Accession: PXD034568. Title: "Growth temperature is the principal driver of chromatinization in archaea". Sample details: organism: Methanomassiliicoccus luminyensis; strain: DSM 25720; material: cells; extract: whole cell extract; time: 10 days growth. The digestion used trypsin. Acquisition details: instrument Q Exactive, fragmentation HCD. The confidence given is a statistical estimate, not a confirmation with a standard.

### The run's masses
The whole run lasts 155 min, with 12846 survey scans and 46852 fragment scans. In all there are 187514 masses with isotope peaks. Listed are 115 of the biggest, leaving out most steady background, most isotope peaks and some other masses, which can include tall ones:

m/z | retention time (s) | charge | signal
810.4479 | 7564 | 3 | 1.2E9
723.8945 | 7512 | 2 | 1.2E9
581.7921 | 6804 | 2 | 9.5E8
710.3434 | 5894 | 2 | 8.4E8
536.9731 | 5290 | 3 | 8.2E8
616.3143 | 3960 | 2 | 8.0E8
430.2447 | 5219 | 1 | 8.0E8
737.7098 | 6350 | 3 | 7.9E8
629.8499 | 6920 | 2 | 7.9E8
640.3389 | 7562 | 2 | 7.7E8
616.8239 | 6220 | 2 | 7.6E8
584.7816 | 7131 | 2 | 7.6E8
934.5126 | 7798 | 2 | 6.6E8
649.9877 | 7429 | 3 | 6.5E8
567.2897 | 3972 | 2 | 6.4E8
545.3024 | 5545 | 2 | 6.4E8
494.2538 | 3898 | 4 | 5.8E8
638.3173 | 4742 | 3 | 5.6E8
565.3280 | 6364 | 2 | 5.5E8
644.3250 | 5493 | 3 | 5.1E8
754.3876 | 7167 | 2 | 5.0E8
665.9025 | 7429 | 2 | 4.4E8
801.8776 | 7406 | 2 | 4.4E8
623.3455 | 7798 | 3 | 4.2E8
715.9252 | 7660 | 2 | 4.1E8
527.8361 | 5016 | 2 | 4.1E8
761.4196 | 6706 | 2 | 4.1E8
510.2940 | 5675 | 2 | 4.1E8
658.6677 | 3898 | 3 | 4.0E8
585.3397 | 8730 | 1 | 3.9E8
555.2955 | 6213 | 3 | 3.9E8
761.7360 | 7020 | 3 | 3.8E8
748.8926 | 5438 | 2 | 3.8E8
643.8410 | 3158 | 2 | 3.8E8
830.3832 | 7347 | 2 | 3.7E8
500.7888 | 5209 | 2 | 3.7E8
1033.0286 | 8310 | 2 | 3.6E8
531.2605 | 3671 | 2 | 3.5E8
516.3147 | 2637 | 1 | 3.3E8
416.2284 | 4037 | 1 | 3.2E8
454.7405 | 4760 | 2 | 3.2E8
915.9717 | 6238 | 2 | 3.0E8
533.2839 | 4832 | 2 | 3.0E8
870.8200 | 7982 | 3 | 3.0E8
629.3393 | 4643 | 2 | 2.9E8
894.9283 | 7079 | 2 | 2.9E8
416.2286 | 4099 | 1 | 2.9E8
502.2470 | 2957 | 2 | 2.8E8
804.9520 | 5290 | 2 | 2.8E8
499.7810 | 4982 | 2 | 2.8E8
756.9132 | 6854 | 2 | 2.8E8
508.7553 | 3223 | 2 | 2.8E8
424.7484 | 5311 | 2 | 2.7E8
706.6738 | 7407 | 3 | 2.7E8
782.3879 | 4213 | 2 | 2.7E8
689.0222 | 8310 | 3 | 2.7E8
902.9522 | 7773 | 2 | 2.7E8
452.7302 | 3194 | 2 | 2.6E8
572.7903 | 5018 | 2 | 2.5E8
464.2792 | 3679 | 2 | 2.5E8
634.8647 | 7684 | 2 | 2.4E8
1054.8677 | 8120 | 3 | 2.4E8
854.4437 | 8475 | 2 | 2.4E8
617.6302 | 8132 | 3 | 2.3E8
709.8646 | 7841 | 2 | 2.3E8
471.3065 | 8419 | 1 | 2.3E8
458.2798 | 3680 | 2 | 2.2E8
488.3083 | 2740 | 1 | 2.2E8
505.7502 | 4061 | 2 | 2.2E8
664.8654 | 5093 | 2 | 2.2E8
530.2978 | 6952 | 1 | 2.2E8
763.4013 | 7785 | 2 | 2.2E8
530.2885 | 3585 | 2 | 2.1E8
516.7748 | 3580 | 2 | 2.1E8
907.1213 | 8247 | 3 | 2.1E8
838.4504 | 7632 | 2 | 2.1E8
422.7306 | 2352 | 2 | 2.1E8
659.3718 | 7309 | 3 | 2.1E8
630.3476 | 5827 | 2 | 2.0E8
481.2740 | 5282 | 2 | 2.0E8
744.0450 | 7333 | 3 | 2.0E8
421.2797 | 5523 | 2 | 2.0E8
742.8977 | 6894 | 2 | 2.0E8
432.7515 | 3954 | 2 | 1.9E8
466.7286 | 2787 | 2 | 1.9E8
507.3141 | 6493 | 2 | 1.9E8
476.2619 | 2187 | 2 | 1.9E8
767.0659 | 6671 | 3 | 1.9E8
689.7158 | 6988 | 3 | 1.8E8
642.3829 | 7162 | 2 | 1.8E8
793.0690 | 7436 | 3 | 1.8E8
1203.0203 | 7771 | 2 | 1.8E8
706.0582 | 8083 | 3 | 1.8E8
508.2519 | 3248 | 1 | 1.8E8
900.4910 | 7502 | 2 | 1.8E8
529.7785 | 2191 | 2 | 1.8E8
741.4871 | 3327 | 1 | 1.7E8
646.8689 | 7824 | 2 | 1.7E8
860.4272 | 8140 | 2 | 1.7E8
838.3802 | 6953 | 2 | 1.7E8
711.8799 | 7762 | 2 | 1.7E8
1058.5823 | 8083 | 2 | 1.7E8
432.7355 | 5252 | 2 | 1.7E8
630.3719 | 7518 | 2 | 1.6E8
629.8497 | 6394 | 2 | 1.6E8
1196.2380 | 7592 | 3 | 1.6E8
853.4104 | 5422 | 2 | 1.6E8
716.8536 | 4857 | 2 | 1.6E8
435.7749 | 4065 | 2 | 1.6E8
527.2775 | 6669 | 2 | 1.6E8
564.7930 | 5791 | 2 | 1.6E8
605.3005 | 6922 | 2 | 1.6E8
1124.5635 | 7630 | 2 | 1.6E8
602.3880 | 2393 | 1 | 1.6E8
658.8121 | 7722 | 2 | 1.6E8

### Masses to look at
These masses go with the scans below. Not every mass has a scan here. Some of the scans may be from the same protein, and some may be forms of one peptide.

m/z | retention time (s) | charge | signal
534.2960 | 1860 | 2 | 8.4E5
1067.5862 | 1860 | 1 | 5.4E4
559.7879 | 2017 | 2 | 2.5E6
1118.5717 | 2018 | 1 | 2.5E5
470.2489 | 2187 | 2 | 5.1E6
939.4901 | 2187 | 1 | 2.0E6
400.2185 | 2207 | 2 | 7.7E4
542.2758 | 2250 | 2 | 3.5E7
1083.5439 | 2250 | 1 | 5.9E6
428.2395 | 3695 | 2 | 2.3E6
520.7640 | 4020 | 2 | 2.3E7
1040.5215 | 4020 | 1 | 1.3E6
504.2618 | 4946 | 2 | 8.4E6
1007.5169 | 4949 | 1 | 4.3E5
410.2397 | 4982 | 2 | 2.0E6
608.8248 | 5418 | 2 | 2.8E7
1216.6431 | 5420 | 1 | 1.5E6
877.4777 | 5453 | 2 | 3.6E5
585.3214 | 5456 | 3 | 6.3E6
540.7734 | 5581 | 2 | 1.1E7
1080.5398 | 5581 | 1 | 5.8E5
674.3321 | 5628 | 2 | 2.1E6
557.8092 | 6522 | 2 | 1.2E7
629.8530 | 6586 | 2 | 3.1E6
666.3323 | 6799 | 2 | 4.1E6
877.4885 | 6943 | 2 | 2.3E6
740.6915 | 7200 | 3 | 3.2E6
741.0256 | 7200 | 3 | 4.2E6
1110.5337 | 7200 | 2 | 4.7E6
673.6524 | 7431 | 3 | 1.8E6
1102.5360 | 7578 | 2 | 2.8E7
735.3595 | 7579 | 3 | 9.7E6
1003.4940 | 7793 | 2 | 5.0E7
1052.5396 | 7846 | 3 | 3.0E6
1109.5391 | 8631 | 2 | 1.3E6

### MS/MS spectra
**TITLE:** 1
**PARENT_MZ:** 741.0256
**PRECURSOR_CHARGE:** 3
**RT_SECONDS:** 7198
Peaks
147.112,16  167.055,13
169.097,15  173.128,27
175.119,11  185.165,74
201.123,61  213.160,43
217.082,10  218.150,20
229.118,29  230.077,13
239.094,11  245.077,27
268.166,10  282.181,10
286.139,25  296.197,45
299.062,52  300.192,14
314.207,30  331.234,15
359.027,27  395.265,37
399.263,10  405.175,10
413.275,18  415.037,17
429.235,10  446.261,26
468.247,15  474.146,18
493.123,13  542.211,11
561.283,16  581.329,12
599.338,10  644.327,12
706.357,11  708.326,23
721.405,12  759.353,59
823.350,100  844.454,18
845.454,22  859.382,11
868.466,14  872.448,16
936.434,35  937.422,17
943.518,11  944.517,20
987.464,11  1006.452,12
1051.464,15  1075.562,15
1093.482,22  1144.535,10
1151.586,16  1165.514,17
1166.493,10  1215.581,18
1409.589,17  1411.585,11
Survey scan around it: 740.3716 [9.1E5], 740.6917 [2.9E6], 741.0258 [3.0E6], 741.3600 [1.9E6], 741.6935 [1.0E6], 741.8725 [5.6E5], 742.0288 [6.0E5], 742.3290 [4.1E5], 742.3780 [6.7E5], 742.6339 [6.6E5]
Peptide: IVTVVEGIDENDIDM(+15.99)DDLAK at M+1
Chance of being right: 99%
Annotated peaks:
m/z 823.350: y7
m/z 185.165: a2
m/z 201.123: y2-NH3
m/z 759.353: y7-CH4SO
m/z 296.197: b3-H2O
m/z 213.160: b2
m/z 395.265: b4-H2O
m/z 936.434: y8
m/z 314.207: b3
m/z 229.118: int(VE)
m/z 245.077: int(DE)
m/z 446.261: y4
m/z 286.139: int(VEG)
m/z 708.326: y6
m/z 218.150: y2
m/z 474.146: int(DEND)
m/z 413.275: b4
m/z 1165.514: y10
m/z 561.283: y5
m/z 1151.586: b11-H2O
m/z 147.112: y1
m/z 1051.464: y9
m/z 331.234: y3
m/z 300.192: int(VTV)
m/z 493.123: int(DM(+15.99)DD)
m/z 230.077: int(ND)
m/z 644.327: y6-CH4SO
m/z 987.464: y9-CH4SO
m/z 399.263: int(VTVV)
m/z 217.082: int(DE-CO)
m/z 282.181: int(VTV-H2O)
m/z 429.235: y4-NH3

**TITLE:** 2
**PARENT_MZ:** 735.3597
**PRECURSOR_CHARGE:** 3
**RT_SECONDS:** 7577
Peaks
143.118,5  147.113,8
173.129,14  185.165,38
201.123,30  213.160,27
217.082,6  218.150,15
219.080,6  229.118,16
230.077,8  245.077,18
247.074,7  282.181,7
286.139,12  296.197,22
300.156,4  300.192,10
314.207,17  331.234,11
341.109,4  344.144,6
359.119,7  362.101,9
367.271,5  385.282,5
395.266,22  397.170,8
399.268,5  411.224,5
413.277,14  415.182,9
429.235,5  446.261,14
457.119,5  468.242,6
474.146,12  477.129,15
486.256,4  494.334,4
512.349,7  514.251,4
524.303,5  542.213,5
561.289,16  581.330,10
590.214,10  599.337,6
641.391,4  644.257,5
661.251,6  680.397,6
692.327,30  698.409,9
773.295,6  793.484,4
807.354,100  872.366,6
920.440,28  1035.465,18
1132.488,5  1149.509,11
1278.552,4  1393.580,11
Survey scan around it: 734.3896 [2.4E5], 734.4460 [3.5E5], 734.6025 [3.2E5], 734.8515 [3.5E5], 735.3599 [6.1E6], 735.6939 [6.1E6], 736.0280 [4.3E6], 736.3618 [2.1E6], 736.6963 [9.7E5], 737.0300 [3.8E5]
Peptide: IVTVVEGIDENDIDMDDLAK
Chance of being right: 99%
Annotated peaks:
m/z 807.354: y7
m/z 185.165: a2
m/z 201.123: y2-NH3
m/z 692.327: y6
m/z 920.440: y8
m/z 213.160: b2
m/z 395.266: b4-H2O
m/z 296.197: b3-H2O
m/z 245.077: int(DE)
m/z 1035.465: y9
m/z 314.207: b3
m/z 561.289: y5
m/z 229.118: int(VE)
m/z 477.129: int(DMDD)
m/z 218.150: y2
m/z 446.261: y4
m/z 413.277: b4
m/z 286.139: int(VEG)
m/z 474.146: int(DEND)
m/z 331.234: y3
m/z 1149.509: y10
m/z 1393.580: y12
m/z 300.192: int(VTV)
m/z 415.182: int(EGID)
m/z 698.409: b7
m/z 362.101: int(DMD)
m/z 147.113: y1
m/z 230.077: int(ND)
m/z 282.181: int(VTV-H2O)
m/z 359.119: int(DEN)
m/z 247.074: int(DM)
m/z 512.349: b5
m/z 217.082: int(DE-CO)
m/z 344.144: int(DID)
m/z 219.080: int(DM-CO)
m/z 680.397: b7-H2O
m/z 429.235: y4-NH3
m/z 385.282: a4
m/z 1132.488: y10-NH3
m/z 641.391: b6
m/z 793.484: b8-H2O
m/z 494.334: b5-H2O
m/z 300.156: int(EGI)
m/z 341.109: int(DEN-H2O)
m/z 1278.552: y11

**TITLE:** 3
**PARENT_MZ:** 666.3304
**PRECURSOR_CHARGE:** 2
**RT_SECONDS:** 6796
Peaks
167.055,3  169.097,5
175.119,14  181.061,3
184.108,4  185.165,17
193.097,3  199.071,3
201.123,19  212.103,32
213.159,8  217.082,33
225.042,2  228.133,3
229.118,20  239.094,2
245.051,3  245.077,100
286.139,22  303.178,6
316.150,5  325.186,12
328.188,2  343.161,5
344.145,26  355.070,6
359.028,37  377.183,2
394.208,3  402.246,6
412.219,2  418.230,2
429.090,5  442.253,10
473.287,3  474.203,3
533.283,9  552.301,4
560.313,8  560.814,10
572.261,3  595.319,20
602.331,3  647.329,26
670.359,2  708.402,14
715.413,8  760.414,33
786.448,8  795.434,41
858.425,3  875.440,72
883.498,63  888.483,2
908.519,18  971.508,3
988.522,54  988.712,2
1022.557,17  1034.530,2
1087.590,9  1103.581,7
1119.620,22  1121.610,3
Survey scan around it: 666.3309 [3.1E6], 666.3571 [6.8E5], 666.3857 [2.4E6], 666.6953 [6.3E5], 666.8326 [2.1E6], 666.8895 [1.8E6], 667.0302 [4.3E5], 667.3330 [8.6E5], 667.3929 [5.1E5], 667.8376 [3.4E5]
Peptide: DEVLDLNMVQR
Chance of being right: 30%
Other possibilities: DEVLDINMVQR - 30%; DEVIDLNMVQR - 30%
The I/L forms fit the peaks equally well.
Annotated peaks, assuming the first:
m/z 245.077: b2
m/z 875.440: y7
m/z 988.522: y8
m/z 760.414: y6
m/z 217.082: a2
m/z 647.329: y5
m/z 344.145: b3
m/z 229.118: int(EV)
m/z 201.123: int(EV-CO)
m/z 185.165: int(VL-CO)
m/z 175.119: y1
m/z 533.283: y4
m/z 1087.590: y9
m/z 213.159: int(VL)
m/z 402.246: y3
m/z 303.178: y2
m/z 343.161: int(DLN)
m/z 316.150: a3
m/z 474.203: int(DLNM)
m/z 572.261: b5
m/z 228.133: int(LN)
m/z 328.188: int(VLD)

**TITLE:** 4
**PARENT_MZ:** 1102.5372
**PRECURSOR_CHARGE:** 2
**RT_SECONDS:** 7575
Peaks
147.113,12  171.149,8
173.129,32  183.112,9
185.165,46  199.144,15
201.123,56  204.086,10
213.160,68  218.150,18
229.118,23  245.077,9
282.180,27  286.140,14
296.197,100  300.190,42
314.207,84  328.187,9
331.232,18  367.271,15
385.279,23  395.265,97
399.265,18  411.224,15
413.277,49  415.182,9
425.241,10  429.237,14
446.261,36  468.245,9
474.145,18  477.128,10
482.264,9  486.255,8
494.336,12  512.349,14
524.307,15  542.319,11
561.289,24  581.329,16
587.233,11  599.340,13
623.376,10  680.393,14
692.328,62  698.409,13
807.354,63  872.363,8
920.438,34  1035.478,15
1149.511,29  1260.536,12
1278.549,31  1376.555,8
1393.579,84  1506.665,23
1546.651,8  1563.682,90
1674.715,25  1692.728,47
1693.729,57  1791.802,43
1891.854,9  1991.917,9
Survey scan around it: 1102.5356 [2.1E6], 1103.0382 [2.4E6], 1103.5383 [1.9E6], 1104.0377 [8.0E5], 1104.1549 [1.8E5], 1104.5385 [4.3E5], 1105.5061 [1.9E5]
The same neutral mass as scan 2, at another charge and at about the same time. Shared peaks include scan 2's y4, y5, y6, y7, y8, y10, y11 and y12.
Peptide: IVTVVEGIDENDIDMDDLAK
Chance of being right: 99%
Annotated peaks:
m/z 296.197: b3-H2O
m/z 395.265: b4-H2O
m/z 1563.682: y14
m/z 1393.579: y12
m/z 314.207: b3
m/z 213.160: b2
m/z 807.354: y7
m/z 692.328: y6
m/z 1693.729: y15 M+1
m/z 201.123: y2-NH3
m/z 413.277: b4
m/z 1692.728: y15
m/z 185.165: a2
m/z 1791.802: y16
m/z 300.190: int(VTV)
m/z 446.261: y4
m/z 920.438: y8
m/z 1278.549: y11
m/z 1149.511: y10
m/z 282.180: int(VTV-H2O)
m/z 1674.715: y15-H2O
m/z 561.289: y5
m/z 1506.665: y13
m/z 385.279: a4
m/z 229.118: int(VE)
m/z 218.150: y2
m/z 331.232: y3
m/z 474.145: int(DEND)
m/z 199.144: int(VV)
m/z 429.237: y4-NH3
m/z 286.140: int(VEG)
m/z 512.349: b5
m/z 680.393: b7-H2O
m/z 698.409: b7
m/z 1260.536: y11-H2O
m/z 147.113: y1
m/z 494.336: b5-H2O
m/z 623.376: b6-H2O
m/z 477.128: int(DMDD)
m/z 415.182: int(EGID)
m/z 245.077: int(DE)
m/z 328.187: int(VVE)
m/z 1991.917: y18
m/z 1376.555: y12-NH3
m/z 171.149: int(VV-CO)
m/z 1546.651: y14-NH3

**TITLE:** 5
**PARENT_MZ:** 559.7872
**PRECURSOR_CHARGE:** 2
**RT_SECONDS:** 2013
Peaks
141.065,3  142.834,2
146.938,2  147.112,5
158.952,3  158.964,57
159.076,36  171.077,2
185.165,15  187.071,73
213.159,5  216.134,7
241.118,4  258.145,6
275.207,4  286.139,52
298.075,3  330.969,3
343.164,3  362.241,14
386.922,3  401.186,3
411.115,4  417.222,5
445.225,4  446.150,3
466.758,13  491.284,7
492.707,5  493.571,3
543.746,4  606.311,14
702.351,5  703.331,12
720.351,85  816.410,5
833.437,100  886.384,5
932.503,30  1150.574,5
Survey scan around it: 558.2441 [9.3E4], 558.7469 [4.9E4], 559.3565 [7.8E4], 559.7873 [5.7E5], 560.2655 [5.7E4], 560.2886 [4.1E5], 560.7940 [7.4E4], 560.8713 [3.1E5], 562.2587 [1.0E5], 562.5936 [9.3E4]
Peptide: DAVINEDSKK
Chance of being right: 99%
Annotated peaks:
m/z 833.437: y7
m/z 720.351: y6
m/z 187.071: b2
m/z 286.139: b3
m/z 159.076: a2
m/z 932.503: y8
m/z 185.165: int(VI-CO)
m/z 362.241: y3
m/z 606.311: y5
m/z 466.758: y8++
m/z 703.331: y6-NH3
m/z 216.134: int(SK)
m/z 258.145: a3
m/z 816.410: y7-NH3
m/z 213.159: int(VI)
m/z 702.351: y6-H2O
m/z 417.222: y7++
m/z 147.112: y1
m/z 275.207: y2
m/z 446.150: int(NEDS)

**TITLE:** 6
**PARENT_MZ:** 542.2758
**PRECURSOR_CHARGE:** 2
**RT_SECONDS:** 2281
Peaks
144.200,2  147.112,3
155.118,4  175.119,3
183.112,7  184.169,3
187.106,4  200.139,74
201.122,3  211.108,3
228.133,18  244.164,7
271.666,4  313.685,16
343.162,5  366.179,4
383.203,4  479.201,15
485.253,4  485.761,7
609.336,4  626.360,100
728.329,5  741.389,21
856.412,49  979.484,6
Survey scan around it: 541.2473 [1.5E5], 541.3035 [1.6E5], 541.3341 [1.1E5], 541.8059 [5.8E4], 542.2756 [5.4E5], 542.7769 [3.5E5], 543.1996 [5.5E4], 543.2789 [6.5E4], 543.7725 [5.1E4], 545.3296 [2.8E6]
Peptide: NLDDPERPK
Chance of being right: 99%
Annotated peaks:
m/z 626.360: y5
m/z 200.139: a2
m/z 856.412: y7
m/z 741.389: y6
m/z 228.133: b2
m/z 313.685: y5++
m/z 244.164: y2
m/z 343.162: b3
m/z 383.203: int(PER)
m/z 609.336: y5-NH3
m/z 485.253: y8++
m/z 147.112: y1
m/z 211.108: b2-NH3

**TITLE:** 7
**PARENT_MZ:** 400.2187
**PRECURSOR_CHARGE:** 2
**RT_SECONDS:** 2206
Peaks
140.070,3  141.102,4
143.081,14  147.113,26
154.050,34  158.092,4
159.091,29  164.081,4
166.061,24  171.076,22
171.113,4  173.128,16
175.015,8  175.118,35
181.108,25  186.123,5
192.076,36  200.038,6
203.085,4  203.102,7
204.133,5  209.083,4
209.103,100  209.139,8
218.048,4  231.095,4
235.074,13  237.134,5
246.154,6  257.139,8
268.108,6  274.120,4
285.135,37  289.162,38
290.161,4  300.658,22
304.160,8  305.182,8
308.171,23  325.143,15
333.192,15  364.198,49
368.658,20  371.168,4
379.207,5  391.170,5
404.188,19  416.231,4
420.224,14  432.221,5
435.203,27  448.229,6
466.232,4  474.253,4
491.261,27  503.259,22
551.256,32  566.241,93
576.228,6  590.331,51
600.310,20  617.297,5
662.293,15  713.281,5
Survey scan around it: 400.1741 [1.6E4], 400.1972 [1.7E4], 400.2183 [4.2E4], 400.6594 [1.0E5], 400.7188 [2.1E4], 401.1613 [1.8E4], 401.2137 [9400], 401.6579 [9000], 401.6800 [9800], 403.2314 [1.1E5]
Peptide: AHVASWK at M+1
Chance of being right: 99%
Annotated peaks:
m/z 209.103: b2
m/z 590.331: y5
m/z 364.198: y6++
m/z 159.091: immonium W
m/z 491.261: y4
m/z 147.113: y1
m/z 181.108: a2
m/z 308.171: b3
m/z 333.192: y2
m/z 420.224: y3
m/z 448.229: b5-H2O
m/z 379.207: b4
m/z 290.161: b3-H2O

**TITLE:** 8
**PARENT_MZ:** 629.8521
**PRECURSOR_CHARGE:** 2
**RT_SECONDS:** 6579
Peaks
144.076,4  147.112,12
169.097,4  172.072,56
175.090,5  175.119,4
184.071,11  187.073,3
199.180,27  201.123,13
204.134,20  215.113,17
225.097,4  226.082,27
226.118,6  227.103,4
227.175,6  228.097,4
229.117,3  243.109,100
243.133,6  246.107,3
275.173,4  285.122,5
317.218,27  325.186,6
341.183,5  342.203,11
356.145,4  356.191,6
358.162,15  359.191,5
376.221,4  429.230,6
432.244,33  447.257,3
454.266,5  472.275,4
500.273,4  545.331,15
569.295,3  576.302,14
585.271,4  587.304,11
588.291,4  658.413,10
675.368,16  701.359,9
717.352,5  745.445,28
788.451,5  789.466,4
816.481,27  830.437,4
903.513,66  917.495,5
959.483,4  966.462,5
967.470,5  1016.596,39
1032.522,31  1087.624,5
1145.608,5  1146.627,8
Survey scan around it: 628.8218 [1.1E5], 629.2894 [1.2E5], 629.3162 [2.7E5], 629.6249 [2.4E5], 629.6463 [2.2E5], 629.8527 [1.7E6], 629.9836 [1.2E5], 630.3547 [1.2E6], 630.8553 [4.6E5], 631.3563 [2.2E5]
Peptide: ILDELVEATGAK
Chance of being right: 90%
Annotated peaks:
m/z 1032.522: y10
m/z 199.180: a2
m/z 675.368: y7
m/z 576.302: y6
m/z 201.123: y2-NH3
m/z 147.112: y1
m/z 342.203: b3
m/z 227.175: b2
m/z 917.495: y9
m/z 1145.608: y11
m/z 359.191: y4-NH3
m/z 788.451: y8
m/z 376.221: y4
m/z 275.173: y3
m/z 447.257: y5

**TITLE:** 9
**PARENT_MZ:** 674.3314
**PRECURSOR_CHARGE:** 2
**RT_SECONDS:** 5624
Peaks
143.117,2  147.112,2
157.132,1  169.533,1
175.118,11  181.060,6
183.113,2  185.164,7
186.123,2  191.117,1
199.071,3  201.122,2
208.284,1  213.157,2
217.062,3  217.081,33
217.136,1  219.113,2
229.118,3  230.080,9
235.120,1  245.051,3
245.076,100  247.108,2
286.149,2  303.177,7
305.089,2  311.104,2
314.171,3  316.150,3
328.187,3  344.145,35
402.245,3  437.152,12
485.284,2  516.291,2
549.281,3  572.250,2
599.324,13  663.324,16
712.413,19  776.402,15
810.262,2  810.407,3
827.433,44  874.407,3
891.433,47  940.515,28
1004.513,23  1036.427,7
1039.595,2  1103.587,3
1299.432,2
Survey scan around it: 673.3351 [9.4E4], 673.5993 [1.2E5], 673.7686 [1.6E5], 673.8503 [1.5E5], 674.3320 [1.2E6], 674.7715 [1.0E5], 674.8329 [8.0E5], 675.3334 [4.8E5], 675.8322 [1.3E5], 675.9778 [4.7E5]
Peptide: DEVLDLNM(+15.99)VQR
Chance of being right: 35%
Other possibilities: DEVLDINM(+15.99)VQR - 30%; DEVIDLNM(+15.99)VQR - 30%
The I/L forms fit the peaks equally well.
Annotated peaks, assuming the first:
m/z 245.076: b2
m/z 891.433: y7
m/z 827.433: y7-CH4SO
m/z 344.145: b3
m/z 217.081: a2
m/z 940.515: y8-CH4SO
m/z 1004.513: y8
m/z 712.413: y6-CH4SO
m/z 663.324: y5
m/z 776.402: y6
m/z 599.324: y5-CH4SO
m/z 175.118: y1
m/z 185.164: int(VL-CO)
m/z 303.177: y2
m/z 328.187: int(VLD)
m/z 549.281: y4
m/z 1103.587: y9
m/z 229.118: int(EV)
m/z 316.150: a3
m/z 402.245: y3
m/z 874.407: y7-NH3
m/z 201.122: int(EV-CO)
m/z 572.250: b5
m/z 286.149: y2-NH3
m/z 247.108: int(M(+15.99)V)
m/z 213.157: int(VL)
m/z 485.284: y4-CH4SO

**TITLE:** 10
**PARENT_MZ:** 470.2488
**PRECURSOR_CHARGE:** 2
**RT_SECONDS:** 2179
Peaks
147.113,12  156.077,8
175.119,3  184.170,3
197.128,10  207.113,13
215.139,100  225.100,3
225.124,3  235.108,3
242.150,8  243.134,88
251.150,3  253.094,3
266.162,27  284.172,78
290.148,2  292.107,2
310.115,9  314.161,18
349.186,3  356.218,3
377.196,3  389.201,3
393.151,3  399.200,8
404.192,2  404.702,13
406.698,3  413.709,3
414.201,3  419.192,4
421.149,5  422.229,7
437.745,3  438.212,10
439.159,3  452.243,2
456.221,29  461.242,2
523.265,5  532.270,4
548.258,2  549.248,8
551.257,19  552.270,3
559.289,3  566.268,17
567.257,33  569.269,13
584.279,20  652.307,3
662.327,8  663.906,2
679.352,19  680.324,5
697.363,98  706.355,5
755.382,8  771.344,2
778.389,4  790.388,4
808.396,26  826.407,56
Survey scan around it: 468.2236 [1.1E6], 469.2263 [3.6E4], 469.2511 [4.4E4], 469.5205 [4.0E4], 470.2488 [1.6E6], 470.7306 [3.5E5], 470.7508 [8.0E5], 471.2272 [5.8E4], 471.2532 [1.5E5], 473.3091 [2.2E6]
Peptide: IELQGDHK
Chance of being right: 99%
Annotated peaks:
m/z 215.139: a2
m/z 697.363: y6
m/z 243.134: b2
m/z 284.172: y2
m/z 826.407: y7
m/z 567.257: y5-NH3
m/z 456.221: y4
m/z 266.162: y2-H2O
m/z 808.396: y7-H2O
m/z 584.279: y5
m/z 679.352: y6-H2O
m/z 566.268: y5-H2O
m/z 404.702: y7-H2O++
m/z 147.113: y1
m/z 438.212: y4-H2O
m/z 310.115: int(GDH)
m/z 242.150: int(LQ)
m/z 399.200: y3
m/z 356.218: b3
m/z 413.709: y7++
m/z 349.186: y6++
m/z 225.124: b2-H2O
m/z 253.094: int(DH)
m/z 414.201: int(LQGD)
m/z 225.100: int(DH-CO)
m/z 461.242: parent-H2O++

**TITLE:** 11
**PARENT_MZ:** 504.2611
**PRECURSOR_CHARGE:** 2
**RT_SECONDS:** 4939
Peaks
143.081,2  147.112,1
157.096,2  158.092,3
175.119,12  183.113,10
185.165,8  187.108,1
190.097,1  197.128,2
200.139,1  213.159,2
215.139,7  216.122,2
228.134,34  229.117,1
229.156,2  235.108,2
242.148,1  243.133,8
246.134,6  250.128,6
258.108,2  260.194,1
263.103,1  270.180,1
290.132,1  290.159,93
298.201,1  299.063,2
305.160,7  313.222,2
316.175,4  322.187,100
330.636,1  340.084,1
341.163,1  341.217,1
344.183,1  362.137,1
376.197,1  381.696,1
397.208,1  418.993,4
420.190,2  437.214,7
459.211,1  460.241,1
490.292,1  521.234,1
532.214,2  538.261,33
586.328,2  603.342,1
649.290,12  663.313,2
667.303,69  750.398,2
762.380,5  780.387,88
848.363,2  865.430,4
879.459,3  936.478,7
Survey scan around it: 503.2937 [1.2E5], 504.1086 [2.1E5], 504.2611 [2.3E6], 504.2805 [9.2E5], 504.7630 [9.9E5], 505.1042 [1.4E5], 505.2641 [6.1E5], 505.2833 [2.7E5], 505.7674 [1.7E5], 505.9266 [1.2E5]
Peptide: AGVLETDFR
Chance of being right: 99%
Annotated peaks:
m/z 322.187: y2
m/z 780.387: y6
m/z 667.303: y5
m/z 228.134: b3
m/z 538.261: y4
m/z 175.119: y1
m/z 649.290: y5-H2O
m/z 185.165: int(VL-CO)
m/z 243.133: int(LE)
m/z 215.139: int(LE-CO)
m/z 936.478: y8
m/z 437.214: y3
m/z 305.160: y2-NH3
m/z 762.380: y6-H2O
m/z 158.092: y1-NH3
m/z 879.459: y7
m/z 235.108: int(DF-CO)
m/z 313.222: a4
m/z 213.159: int(VL)
m/z 157.096: int(GV)
m/z 420.190: y3-NH3
m/z 270.180: int(GVL)
m/z 459.211: int(LETD)
m/z 344.183: int(LET)
m/z 381.696: y6-H2O++
m/z 263.103: int(DF)
m/z 200.139: a3
m/z 341.217: b4
m/z 521.234: y4-NH3

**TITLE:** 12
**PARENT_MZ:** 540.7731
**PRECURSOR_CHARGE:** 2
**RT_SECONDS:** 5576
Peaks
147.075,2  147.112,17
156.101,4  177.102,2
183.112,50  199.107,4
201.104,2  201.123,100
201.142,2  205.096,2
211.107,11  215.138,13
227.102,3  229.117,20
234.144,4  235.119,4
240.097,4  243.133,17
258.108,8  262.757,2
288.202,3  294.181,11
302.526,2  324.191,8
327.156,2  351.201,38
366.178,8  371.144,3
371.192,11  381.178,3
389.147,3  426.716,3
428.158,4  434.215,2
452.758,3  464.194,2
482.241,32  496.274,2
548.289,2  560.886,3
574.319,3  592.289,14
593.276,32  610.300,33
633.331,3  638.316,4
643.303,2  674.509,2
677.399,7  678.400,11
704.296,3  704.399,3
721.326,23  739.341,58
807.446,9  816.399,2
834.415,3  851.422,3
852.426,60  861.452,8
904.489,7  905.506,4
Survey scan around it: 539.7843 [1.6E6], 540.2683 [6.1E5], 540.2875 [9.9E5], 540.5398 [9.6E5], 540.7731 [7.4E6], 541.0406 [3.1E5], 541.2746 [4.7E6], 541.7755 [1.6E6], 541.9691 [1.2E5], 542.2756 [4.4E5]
Peptide: EVLEQMGFK
Chance of being right: 99%
Annotated peaks:
m/z 201.123: a2
m/z 852.426: y7
m/z 739.341: y6
m/z 351.201: y3
m/z 610.300: y5
m/z 482.241: y4
m/z 593.276: y5-NH3
m/z 721.326: y6-H2O
m/z 229.117: b2
m/z 147.112: y1
m/z 243.133: int(LE)
m/z 215.138: int(LE-CO)
m/z 294.181: y2
m/z 211.107: b2-H2O
m/z 371.192: int(LEQ)
m/z 258.108: int(EQ)
m/z 324.191: b3-H2O
m/z 240.097: int(EQ-H2O)
m/z 426.716: y7++
m/z 389.147: int(EQM)
m/z 834.415: y7-H2O
m/z 464.194: int(QMGF)
m/z 177.102: int(GF-CO)
m/z 205.096: int(GF)

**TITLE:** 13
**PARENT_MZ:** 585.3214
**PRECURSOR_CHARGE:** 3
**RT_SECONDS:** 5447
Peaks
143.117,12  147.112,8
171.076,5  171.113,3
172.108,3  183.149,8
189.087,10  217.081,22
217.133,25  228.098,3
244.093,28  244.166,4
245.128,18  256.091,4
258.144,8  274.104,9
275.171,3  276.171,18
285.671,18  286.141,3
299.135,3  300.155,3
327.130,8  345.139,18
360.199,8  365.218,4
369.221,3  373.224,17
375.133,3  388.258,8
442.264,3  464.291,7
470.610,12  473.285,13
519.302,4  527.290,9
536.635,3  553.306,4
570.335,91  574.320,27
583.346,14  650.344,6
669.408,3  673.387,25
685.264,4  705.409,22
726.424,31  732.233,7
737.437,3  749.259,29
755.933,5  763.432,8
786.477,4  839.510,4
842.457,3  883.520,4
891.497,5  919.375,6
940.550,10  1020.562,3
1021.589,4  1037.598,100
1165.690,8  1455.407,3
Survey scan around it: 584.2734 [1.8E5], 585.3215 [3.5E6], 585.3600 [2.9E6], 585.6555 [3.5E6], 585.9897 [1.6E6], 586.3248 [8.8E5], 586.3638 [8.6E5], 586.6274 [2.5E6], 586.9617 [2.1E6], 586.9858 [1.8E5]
Peptide: AGDTPFKPGPIVGELQK
Chance of being right: 99%
Annotated peaks:
m/z 1037.598: y10
m/z 244.093: b3
m/z 574.320: y5
m/z 673.387: y6
m/z 217.133: int(PF-CO)
m/z 217.081: int(DT)
m/z 705.409: y13++
m/z 276.171: int(FK)
m/z 245.128: int(PF)
m/z 345.139: b4
m/z 373.224: int(PFK)
m/z 583.346: y11++
m/z 189.087: int(DT-CO)
m/z 940.550: y9
m/z 274.104: int(GDT)
m/z 327.130: b4-H2O
m/z 388.258: y3
m/z 258.144: y2-NH3
m/z 147.112: y1
m/z 1165.690: y11
m/z 755.933: y14++
m/z 786.477: y7
m/z 519.302: y10++
m/z 883.520: y8
m/z 256.091: int(GDT-H2O)
m/z 365.218: int(PGPI)
m/z 1020.562: y10-NH3
m/z 275.171: y2
m/z 286.141: int(VGE)
m/z 442.264: y8++
m/z 300.155: int(GEL)

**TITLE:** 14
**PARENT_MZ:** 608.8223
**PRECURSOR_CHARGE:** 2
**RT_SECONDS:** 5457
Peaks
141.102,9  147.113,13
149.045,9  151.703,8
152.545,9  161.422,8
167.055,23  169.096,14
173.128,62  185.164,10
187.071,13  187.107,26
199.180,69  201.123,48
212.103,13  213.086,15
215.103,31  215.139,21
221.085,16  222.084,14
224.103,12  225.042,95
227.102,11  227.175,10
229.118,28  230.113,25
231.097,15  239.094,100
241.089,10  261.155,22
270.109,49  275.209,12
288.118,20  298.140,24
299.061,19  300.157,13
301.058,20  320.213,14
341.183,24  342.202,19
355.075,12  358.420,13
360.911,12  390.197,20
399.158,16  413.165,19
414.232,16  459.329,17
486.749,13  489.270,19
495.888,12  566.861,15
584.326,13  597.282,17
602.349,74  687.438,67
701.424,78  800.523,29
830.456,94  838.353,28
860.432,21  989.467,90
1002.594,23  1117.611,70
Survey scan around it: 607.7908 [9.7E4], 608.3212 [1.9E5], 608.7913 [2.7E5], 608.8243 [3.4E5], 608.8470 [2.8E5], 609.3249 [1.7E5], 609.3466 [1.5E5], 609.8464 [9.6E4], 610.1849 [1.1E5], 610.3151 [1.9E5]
Peptide: ADTVEVLVEGGK
Chance of being right: 99%
Annotated peaks:
m/z 830.456: y8
m/z 701.424: y7
m/z 602.349: y6
m/z 270.109: b3-H2O
m/z 187.107: y2-NH3
m/z 261.155: y3
m/z 390.197: y4
m/z 288.118: b3
m/z 489.270: y5
m/z 342.202: int(EVL)
m/z 597.282: b6-H2O
m/z 187.071: b2
m/z 147.113: y1

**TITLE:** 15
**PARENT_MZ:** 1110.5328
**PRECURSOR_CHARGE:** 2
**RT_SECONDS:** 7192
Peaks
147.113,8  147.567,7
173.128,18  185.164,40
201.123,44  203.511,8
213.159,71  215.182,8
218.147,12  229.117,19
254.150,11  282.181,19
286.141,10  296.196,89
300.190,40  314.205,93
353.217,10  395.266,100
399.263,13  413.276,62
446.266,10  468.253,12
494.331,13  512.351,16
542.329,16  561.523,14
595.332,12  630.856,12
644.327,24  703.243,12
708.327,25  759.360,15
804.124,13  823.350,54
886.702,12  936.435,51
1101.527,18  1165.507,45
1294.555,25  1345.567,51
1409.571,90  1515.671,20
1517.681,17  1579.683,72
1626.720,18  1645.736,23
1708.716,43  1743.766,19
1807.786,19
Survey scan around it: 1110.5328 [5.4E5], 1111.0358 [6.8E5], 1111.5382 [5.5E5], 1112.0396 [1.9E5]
Relative to scan 4, this peptide measures about 15.99 Da heavier. The peaks in common include scan 4's b2, b3, b4, b5, y1, y2 and y4. Moved by the same mass: that scan's y6 to 708.327, y7 to 823.350, y8 to 936.435, y10 to 1165.507, y11 to 1294.555.
Peptide: IVTVVEGIDENDIDM(+15.99)DDLAK
Chance of being right: 99%
Annotated peaks:
m/z 395.266: b4-H2O
m/z 314.205: b3
m/z 1409.571: y12
m/z 296.196: b3-H2O
m/z 1579.683: y14
m/z 213.159: b2
m/z 413.276: b4
m/z 823.350: y7
m/z 1345.567: y12-CH4SO
m/z 936.435: y8
m/z 1165.507: y10
m/z 201.123: y2-NH3
m/z 1708.716: y15
m/z 300.190: int(VTV)
m/z 185.164: a2
m/z 708.327: y6
m/z 1294.555: y11
m/z 644.327: y6-CH4SO
m/z 1515.671: y14-CH4SO
m/z 1807.786: y16
m/z 282.181: int(VTV-H2O)
m/z 229.117: int(VE)
m/z 1101.527: parent-H2O++
m/z 512.351: b5
m/z 399.263: int(VTVV)
m/z 494.331: b5-H2O
m/z 218.147: y2
m/z 446.266: y4
m/z 286.141: int(VEG)
m/z 147.113: y1

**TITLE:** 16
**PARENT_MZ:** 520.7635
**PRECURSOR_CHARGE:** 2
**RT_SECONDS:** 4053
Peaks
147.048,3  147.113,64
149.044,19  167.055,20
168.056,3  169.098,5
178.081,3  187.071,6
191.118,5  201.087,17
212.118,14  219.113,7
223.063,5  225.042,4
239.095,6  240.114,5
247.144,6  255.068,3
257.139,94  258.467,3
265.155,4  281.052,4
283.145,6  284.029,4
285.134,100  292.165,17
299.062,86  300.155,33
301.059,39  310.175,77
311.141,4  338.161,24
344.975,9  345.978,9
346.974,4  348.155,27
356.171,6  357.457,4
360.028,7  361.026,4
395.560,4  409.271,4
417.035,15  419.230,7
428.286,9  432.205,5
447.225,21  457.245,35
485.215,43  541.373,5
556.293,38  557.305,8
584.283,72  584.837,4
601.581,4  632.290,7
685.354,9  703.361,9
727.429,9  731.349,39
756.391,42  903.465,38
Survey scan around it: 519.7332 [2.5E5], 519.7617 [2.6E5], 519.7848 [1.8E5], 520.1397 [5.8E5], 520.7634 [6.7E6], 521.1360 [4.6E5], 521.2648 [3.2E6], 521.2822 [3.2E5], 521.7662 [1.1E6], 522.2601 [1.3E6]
Peptide: HFAEVFYK
Chance of being right: 99%
Annotated peaks:
m/z 285.134: b2
m/z 257.139: a2
m/z 310.175: y2
m/z 584.283: b5
m/z 147.113: y1
m/z 485.215: b4
m/z 756.391: y6
m/z 731.349: b6
m/z 903.465: y7
m/z 457.245: y3
m/z 300.155: int(AEV)
m/z 348.155: int(FAE)
m/z 338.161: b3-H2O
m/z 447.225: int(FAEV)
m/z 201.087: int(AE)
m/z 292.165: y2-H2O
m/z 685.354: y5
m/z 219.113: int(FA)
m/z 356.171: b3
m/z 247.144: int(VF)
m/z 283.145: int(FY-CO)
m/z 191.118: int(FA-CO)
m/z 311.141: int(FY)

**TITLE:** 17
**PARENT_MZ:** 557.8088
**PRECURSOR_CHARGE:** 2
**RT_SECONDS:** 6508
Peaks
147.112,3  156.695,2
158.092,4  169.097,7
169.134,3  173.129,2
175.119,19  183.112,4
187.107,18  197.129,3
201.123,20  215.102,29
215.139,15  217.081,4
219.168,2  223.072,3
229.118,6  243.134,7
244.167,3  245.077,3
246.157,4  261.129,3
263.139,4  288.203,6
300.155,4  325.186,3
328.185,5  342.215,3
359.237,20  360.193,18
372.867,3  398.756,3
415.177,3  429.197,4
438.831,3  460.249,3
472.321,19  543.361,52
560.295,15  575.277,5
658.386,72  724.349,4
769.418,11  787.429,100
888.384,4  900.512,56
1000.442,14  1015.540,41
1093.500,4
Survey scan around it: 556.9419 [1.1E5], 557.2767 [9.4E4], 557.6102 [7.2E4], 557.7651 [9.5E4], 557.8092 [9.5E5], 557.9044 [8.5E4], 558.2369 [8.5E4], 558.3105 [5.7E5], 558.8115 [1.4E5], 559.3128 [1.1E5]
Peptide: VDIDEAIIAR
Chance of being right: 80%
Other possibilities: VDIEDAIIAR - 20%
These differ by one swap of neighbours.
Annotated peaks, assuming the first:
m/z 787.429: y7
m/z 900.512: y8
m/z 543.361: y5
m/z 1015.540: y9
m/z 215.102: b2
m/z 201.123: int(DI-CO)
m/z 359.237: y3
m/z 472.321: y4
m/z 175.119: y1
m/z 187.107: a2
m/z 769.418: y7-H2O
m/z 229.118: int(DI)
m/z 328.185: b3
m/z 429.197: int(IDEA)
m/z 246.157: y2
m/z 158.092: y1-NH3
m/z 217.081: int(DE-CO)
m/z 342.215: y3-NH3
m/z 245.077: int(DE)

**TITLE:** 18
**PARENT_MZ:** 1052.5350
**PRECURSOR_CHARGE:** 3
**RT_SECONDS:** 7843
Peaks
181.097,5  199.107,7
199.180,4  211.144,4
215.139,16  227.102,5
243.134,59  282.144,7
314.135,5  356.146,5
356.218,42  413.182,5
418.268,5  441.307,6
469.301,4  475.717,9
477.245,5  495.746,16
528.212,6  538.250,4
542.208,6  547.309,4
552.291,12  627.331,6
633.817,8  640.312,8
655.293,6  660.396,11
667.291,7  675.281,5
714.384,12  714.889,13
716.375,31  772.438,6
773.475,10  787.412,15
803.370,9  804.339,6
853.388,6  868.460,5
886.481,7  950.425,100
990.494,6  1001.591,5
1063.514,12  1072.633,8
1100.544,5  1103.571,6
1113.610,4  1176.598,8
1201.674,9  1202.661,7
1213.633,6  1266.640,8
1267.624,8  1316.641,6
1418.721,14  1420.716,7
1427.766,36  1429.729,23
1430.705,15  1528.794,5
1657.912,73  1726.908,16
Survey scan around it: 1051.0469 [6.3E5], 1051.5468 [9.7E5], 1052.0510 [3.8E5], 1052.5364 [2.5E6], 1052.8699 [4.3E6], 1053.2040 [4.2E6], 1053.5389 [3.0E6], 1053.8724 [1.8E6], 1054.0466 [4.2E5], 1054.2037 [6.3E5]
Peptide: unassigned

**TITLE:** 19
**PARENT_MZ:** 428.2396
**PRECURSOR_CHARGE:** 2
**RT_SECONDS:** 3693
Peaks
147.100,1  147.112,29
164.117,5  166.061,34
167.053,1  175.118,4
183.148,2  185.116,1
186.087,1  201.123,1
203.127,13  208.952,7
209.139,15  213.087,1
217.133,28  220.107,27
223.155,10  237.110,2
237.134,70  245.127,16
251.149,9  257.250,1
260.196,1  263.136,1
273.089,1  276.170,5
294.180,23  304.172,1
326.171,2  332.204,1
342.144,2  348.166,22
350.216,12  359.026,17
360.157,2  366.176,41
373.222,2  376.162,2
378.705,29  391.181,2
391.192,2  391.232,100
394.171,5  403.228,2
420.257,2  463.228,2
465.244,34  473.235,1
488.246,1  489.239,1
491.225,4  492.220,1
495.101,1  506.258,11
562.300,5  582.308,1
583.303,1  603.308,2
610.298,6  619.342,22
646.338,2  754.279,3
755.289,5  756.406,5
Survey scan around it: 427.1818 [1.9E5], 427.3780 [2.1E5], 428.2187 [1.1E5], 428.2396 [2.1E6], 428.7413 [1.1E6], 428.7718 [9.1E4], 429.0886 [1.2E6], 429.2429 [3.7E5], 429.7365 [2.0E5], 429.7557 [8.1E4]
Peptide: VHIDPFK
Chance of being right: 98%
Annotated peaks:
m/z 391.232: y3
m/z 237.134: b2
m/z 366.176: int(HID)
m/z 465.244: b4
m/z 147.112: y1
m/z 378.705: y6++
m/z 217.133: int(PF-CO)
m/z 294.180: y2
m/z 619.342: y5
m/z 245.127: int(PF)
m/z 209.139: a2
m/z 350.216: b3
m/z 506.258: y4
m/z 223.155: int(HI-CO)
m/z 251.149: int(HI)
m/z 276.170: y2-H2O
m/z 562.300: b5
m/z 756.406: y6
m/z 463.228: int(HIDP)
m/z 326.171: int(IDP)
m/z 360.157: int(DPF)
m/z 373.222: y3-H2O
m/z 332.204: b3-H2O
m/z 213.087: int(DP)
m/z 473.235: int(IDPF)
m/z 488.246: y4-H2O

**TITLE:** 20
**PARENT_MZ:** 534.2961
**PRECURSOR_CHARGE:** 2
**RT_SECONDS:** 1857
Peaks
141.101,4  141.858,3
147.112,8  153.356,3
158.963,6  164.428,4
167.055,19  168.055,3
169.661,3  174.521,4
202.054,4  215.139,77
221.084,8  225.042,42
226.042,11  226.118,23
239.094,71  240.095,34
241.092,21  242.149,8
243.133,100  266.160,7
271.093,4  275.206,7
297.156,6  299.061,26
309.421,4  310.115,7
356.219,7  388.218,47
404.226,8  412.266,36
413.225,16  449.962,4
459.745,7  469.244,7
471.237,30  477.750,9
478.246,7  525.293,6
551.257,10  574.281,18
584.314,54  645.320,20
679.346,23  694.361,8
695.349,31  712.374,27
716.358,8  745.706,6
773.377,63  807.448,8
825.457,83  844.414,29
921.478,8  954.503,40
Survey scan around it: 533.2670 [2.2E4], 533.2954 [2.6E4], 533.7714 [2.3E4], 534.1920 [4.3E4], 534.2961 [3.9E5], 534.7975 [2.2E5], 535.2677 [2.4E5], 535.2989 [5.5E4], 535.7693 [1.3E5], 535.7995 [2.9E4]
Relative to scan 10, the neutral mass is about 128.09 Da heavier. Shared peaks include that scan's b2, b3 and y1. Shifted by that mass, divided by the ion's charge: scan 10's y2 to 412.266 (y3 here), y4 to 584.314 (y5 here), y5 to 712.374 (y6 here), y6 to 825.457 (y7 here), y6++ to 413.225 (y7++ here).
Peptide: IELQGDHKK
Chance of being right: 98%
Annotated peaks:
m/z 243.133: b2
m/z 825.457: y7
m/z 215.139: a2
m/z 584.314: y5
m/z 954.503: y8
m/z 412.266: y3
m/z 695.349: y6-NH3
m/z 712.374: y6
m/z 413.225: y7++
m/z 477.750: y8++
m/z 807.448: y7-H2O
m/z 694.361: y6-H2O
m/z 242.149: int(LQ)
m/z 404.226: y7-H2O++
m/z 921.478: b8
m/z 147.112: y1
m/z 310.115: int(GDH)
m/z 469.244: y8-NH3++
m/z 275.206: y2
m/z 266.160: int(HK)
m/z 356.219: b3
m/z 525.293: parent-H2O++

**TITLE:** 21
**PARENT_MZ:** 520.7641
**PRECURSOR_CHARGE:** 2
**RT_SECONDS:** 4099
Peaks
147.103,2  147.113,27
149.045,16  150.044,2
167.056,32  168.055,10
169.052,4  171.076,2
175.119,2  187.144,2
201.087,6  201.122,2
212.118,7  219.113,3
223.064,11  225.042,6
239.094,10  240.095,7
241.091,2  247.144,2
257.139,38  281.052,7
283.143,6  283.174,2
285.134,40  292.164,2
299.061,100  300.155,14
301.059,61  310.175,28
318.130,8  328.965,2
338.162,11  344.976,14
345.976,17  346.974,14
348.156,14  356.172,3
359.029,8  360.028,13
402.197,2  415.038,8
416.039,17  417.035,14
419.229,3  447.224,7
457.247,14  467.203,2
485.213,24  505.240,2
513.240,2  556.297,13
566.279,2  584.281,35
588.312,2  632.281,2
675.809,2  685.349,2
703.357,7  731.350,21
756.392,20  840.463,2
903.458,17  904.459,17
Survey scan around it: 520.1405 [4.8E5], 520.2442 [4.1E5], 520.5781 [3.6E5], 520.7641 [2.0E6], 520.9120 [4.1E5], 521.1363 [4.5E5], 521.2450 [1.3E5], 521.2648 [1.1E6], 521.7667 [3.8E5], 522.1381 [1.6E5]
Same precursor as scan 16. Shared peaks include that scan's b5, b6, y1, y2, y3, y5, y6 and y7.
Peptide: HFAEVFYK
Chance of being right: 99%
Annotated peaks:
m/z 285.134: b2
m/z 257.139: a2
m/z 584.281: b5
m/z 310.175: y2
m/z 147.113: y1
m/z 485.213: b4
m/z 731.350: b6
m/z 756.392: y6
m/z 904.459: y7 M+1
m/z 903.458: y7
m/z 300.155: int(AEV)
m/z 457.247: y3
m/z 348.156: int(FAE)
m/z 338.162: b3-H2O
m/z 447.224: int(FAEV)
m/z 703.357: a6
m/z 356.172: b3
m/z 292.164: y2-H2O
m/z 685.349: y5
m/z 467.203: b4-H2O

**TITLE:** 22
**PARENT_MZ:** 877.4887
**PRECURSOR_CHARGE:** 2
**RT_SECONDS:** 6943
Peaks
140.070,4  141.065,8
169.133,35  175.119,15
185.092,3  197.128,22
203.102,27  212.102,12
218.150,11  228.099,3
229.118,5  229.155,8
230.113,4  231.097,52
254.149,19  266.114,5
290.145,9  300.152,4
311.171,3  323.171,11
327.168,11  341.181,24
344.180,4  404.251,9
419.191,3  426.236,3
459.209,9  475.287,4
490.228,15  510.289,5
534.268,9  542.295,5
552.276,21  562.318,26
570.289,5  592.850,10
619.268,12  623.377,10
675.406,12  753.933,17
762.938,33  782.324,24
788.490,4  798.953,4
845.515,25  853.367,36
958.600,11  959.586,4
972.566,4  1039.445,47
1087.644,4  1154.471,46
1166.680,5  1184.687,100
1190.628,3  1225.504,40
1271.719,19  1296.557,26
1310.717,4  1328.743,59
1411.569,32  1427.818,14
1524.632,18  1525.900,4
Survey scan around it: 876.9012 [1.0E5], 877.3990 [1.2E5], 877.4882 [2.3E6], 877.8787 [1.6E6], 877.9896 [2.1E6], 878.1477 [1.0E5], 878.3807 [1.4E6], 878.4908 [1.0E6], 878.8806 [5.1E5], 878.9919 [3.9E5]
Peptide: GTAPVGSPELGLISASVAK
Chance of being right: 99%
Annotated peaks:
m/z 1184.687: y12
m/z 1328.743: y14
m/z 169.133: int(PV-CO)
m/z 762.938: y16++
m/z 562.318: y6
m/z 845.515: y9
m/z 341.181: int(PVGS)
m/z 197.128: int(PV)
m/z 552.276: b7-H2O
m/z 254.149: int(PVG)
m/z 1271.719: y13
m/z 753.933: y16-H2O++
m/z 1427.818: y15
m/z 212.102: b3-H2O
m/z 675.406: y7
m/z 327.168: b4
m/z 958.600: y10
m/z 218.150: y2
m/z 592.850: y12++
m/z 623.377: int(PELGLI)
m/z 404.251: y4
m/z 141.065: b2-H2O
m/z 1166.680: y12-H2O
m/z 542.295: a7
m/z 570.289: b7
m/z 1087.644: y11
m/z 230.113: b3
m/z 788.490: y8
m/z 475.287: y5
m/z 1310.717: y14-H2O
m/z 185.092: int(SP)
m/z 426.236: b5

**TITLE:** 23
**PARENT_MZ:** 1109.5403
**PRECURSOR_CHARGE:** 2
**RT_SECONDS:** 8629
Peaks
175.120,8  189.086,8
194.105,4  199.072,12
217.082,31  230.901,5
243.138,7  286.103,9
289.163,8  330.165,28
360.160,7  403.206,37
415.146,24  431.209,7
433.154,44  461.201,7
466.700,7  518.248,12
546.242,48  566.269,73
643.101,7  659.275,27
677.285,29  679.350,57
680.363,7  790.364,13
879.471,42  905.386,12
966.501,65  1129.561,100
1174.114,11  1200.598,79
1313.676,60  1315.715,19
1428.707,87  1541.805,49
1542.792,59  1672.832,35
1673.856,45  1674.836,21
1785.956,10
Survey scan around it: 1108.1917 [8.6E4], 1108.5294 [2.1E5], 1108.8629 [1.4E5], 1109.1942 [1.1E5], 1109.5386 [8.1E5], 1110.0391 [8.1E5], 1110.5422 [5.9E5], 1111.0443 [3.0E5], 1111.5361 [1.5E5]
Peptide: none found

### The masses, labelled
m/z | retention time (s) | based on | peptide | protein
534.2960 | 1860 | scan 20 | IELQGDHKK | Protein translation factor SUI1 homolog (R9T852)
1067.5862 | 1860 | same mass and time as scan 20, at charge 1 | IELQGDHKK | Protein translation factor SUI1 homolog (R9T852)
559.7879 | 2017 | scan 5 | DAVINEDSKK | ilvC
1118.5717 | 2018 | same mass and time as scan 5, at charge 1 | DAVINEDSKK | ilvC
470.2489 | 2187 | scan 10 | IELQGDHK | Protein translation factor SUI1 homolog (R9T852)
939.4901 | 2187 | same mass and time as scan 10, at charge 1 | IELQGDHK | Protein translation factor SUI1 homolog (R9T852)
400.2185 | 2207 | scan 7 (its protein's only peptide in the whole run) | AHVASWK at M+1 | rpl10 (rests on one peptide)
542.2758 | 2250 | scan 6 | NLDDPERPK | CoB--CoM heterodisulfide reductase (R9T8P4)
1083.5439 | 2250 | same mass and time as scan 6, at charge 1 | NLDDPERPK | CoB--CoM heterodisulfide reductase (R9T8P4)
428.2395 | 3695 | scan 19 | VHIDPFK | RNA-associated protein (R9T553)
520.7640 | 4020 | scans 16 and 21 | HFAEVFYK | CoB--CoM heterodisulfide reductase (R9T8P4)
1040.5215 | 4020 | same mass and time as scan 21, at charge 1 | HFAEVFYK | CoB--CoM heterodisulfide reductase (R9T8P4)
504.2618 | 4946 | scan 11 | AGVLETDFR | ilvC
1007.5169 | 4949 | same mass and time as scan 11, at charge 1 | AGVLETDFR | ilvC
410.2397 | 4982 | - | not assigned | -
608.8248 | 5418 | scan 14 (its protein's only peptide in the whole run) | ADTVEVLVEGGK | rpl11p (rests on one peptide)
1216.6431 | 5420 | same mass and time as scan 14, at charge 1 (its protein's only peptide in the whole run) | ADTVEVLVEGGK | rpl11p (rests on one peptide)
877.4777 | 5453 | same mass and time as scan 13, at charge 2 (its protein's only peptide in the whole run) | AGDTPFKPGPIVGELQK | rpl10 (rests on one peptide)
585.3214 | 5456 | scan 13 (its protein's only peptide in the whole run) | AGDTPFKPGPIVGELQK | rpl10 (rests on one peptide)
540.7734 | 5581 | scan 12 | EVLEQMGFK | Protein translation factor SUI1 homolog (R9T852)
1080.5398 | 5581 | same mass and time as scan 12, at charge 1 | EVLEQMGFK | Protein translation factor SUI1 homolog (R9T852)
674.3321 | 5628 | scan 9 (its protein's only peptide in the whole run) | DEVLDLNM(+15.99)VQR (I or L uncertain) | rps5p (rests on one peptide)
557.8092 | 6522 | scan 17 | VDIDEAIIAR (uncertain) | RNA-associated protein (R9T553), if the peptide is right
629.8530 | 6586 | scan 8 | ILDELVEATGAK | CoB--CoM heterodisulfide reductase (R9T8P4)
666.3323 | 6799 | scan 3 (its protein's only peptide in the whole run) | DEVLDLNMVQR (I or L uncertain) | rps5p (rests on one peptide)
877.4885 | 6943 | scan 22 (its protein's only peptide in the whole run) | GTAPVGSPELGLISASVAK | [trimethylamine--corrinoid protein] Co-methyltransferase (M9SDS7) (rests on one peptide)
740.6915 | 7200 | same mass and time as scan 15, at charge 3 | IVTVVEGIDENDIDM(+15.99)DDLAK | Protein translation factor SUI1 homolog (R9T852)
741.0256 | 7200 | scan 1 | IVTVVEGIDENDIDM(+15.99)DDLAK at M+1 | Protein translation factor SUI1 homolog (R9T852)
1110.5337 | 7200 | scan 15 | IVTVVEGIDENDIDM(+15.99)DDLAK | Protein translation factor SUI1 homolog (R9T852)
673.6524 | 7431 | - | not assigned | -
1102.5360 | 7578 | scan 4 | IVTVVEGIDENDIDMDDLAK | Protein translation factor SUI1 homolog (R9T852)
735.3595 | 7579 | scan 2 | IVTVVEGIDENDIDMDDLAK | Protein translation factor SUI1 homolog (R9T852)
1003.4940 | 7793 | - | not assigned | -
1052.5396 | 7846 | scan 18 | not assigned | -
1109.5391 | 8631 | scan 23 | not assigned | -

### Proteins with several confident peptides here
- Scans 1, 2, 4, 10, 12, 15 and 20: 4 peptides of Protein translation factor SUI1 homolog (MMINT_04400, R9T852, Methanomassiliicoccus intestinalis). These scans cover residues 39-58, 75-83 and 87-95 of its 99 residues.
- Scans 5 and 11: 2 peptides of Ketol-acid reductoisomerase (NADP(+)) (ilvC, R9T4F9, Methanomassiliicoccus intestinalis). These scans cover residues 178-186 and 265-274 of its 329 residues.
- Scans 6, 8, 16 and 21: 3 peptides of CoB--CoM heterodisulfide reductase (MMINT_03230, R9T8P4, Methanomassiliicoccus intestinalis). These scans cover residues 122-129 and 164-184 of its 273 residues.
- Scans 7 and 13: 2 peptides of Large ribosomal subunit protein uL10 (rpl10, R9T7V4, Methanomassiliicoccus intestinalis). These scans cover residues 2-8 and 123-139 of its 332 residues.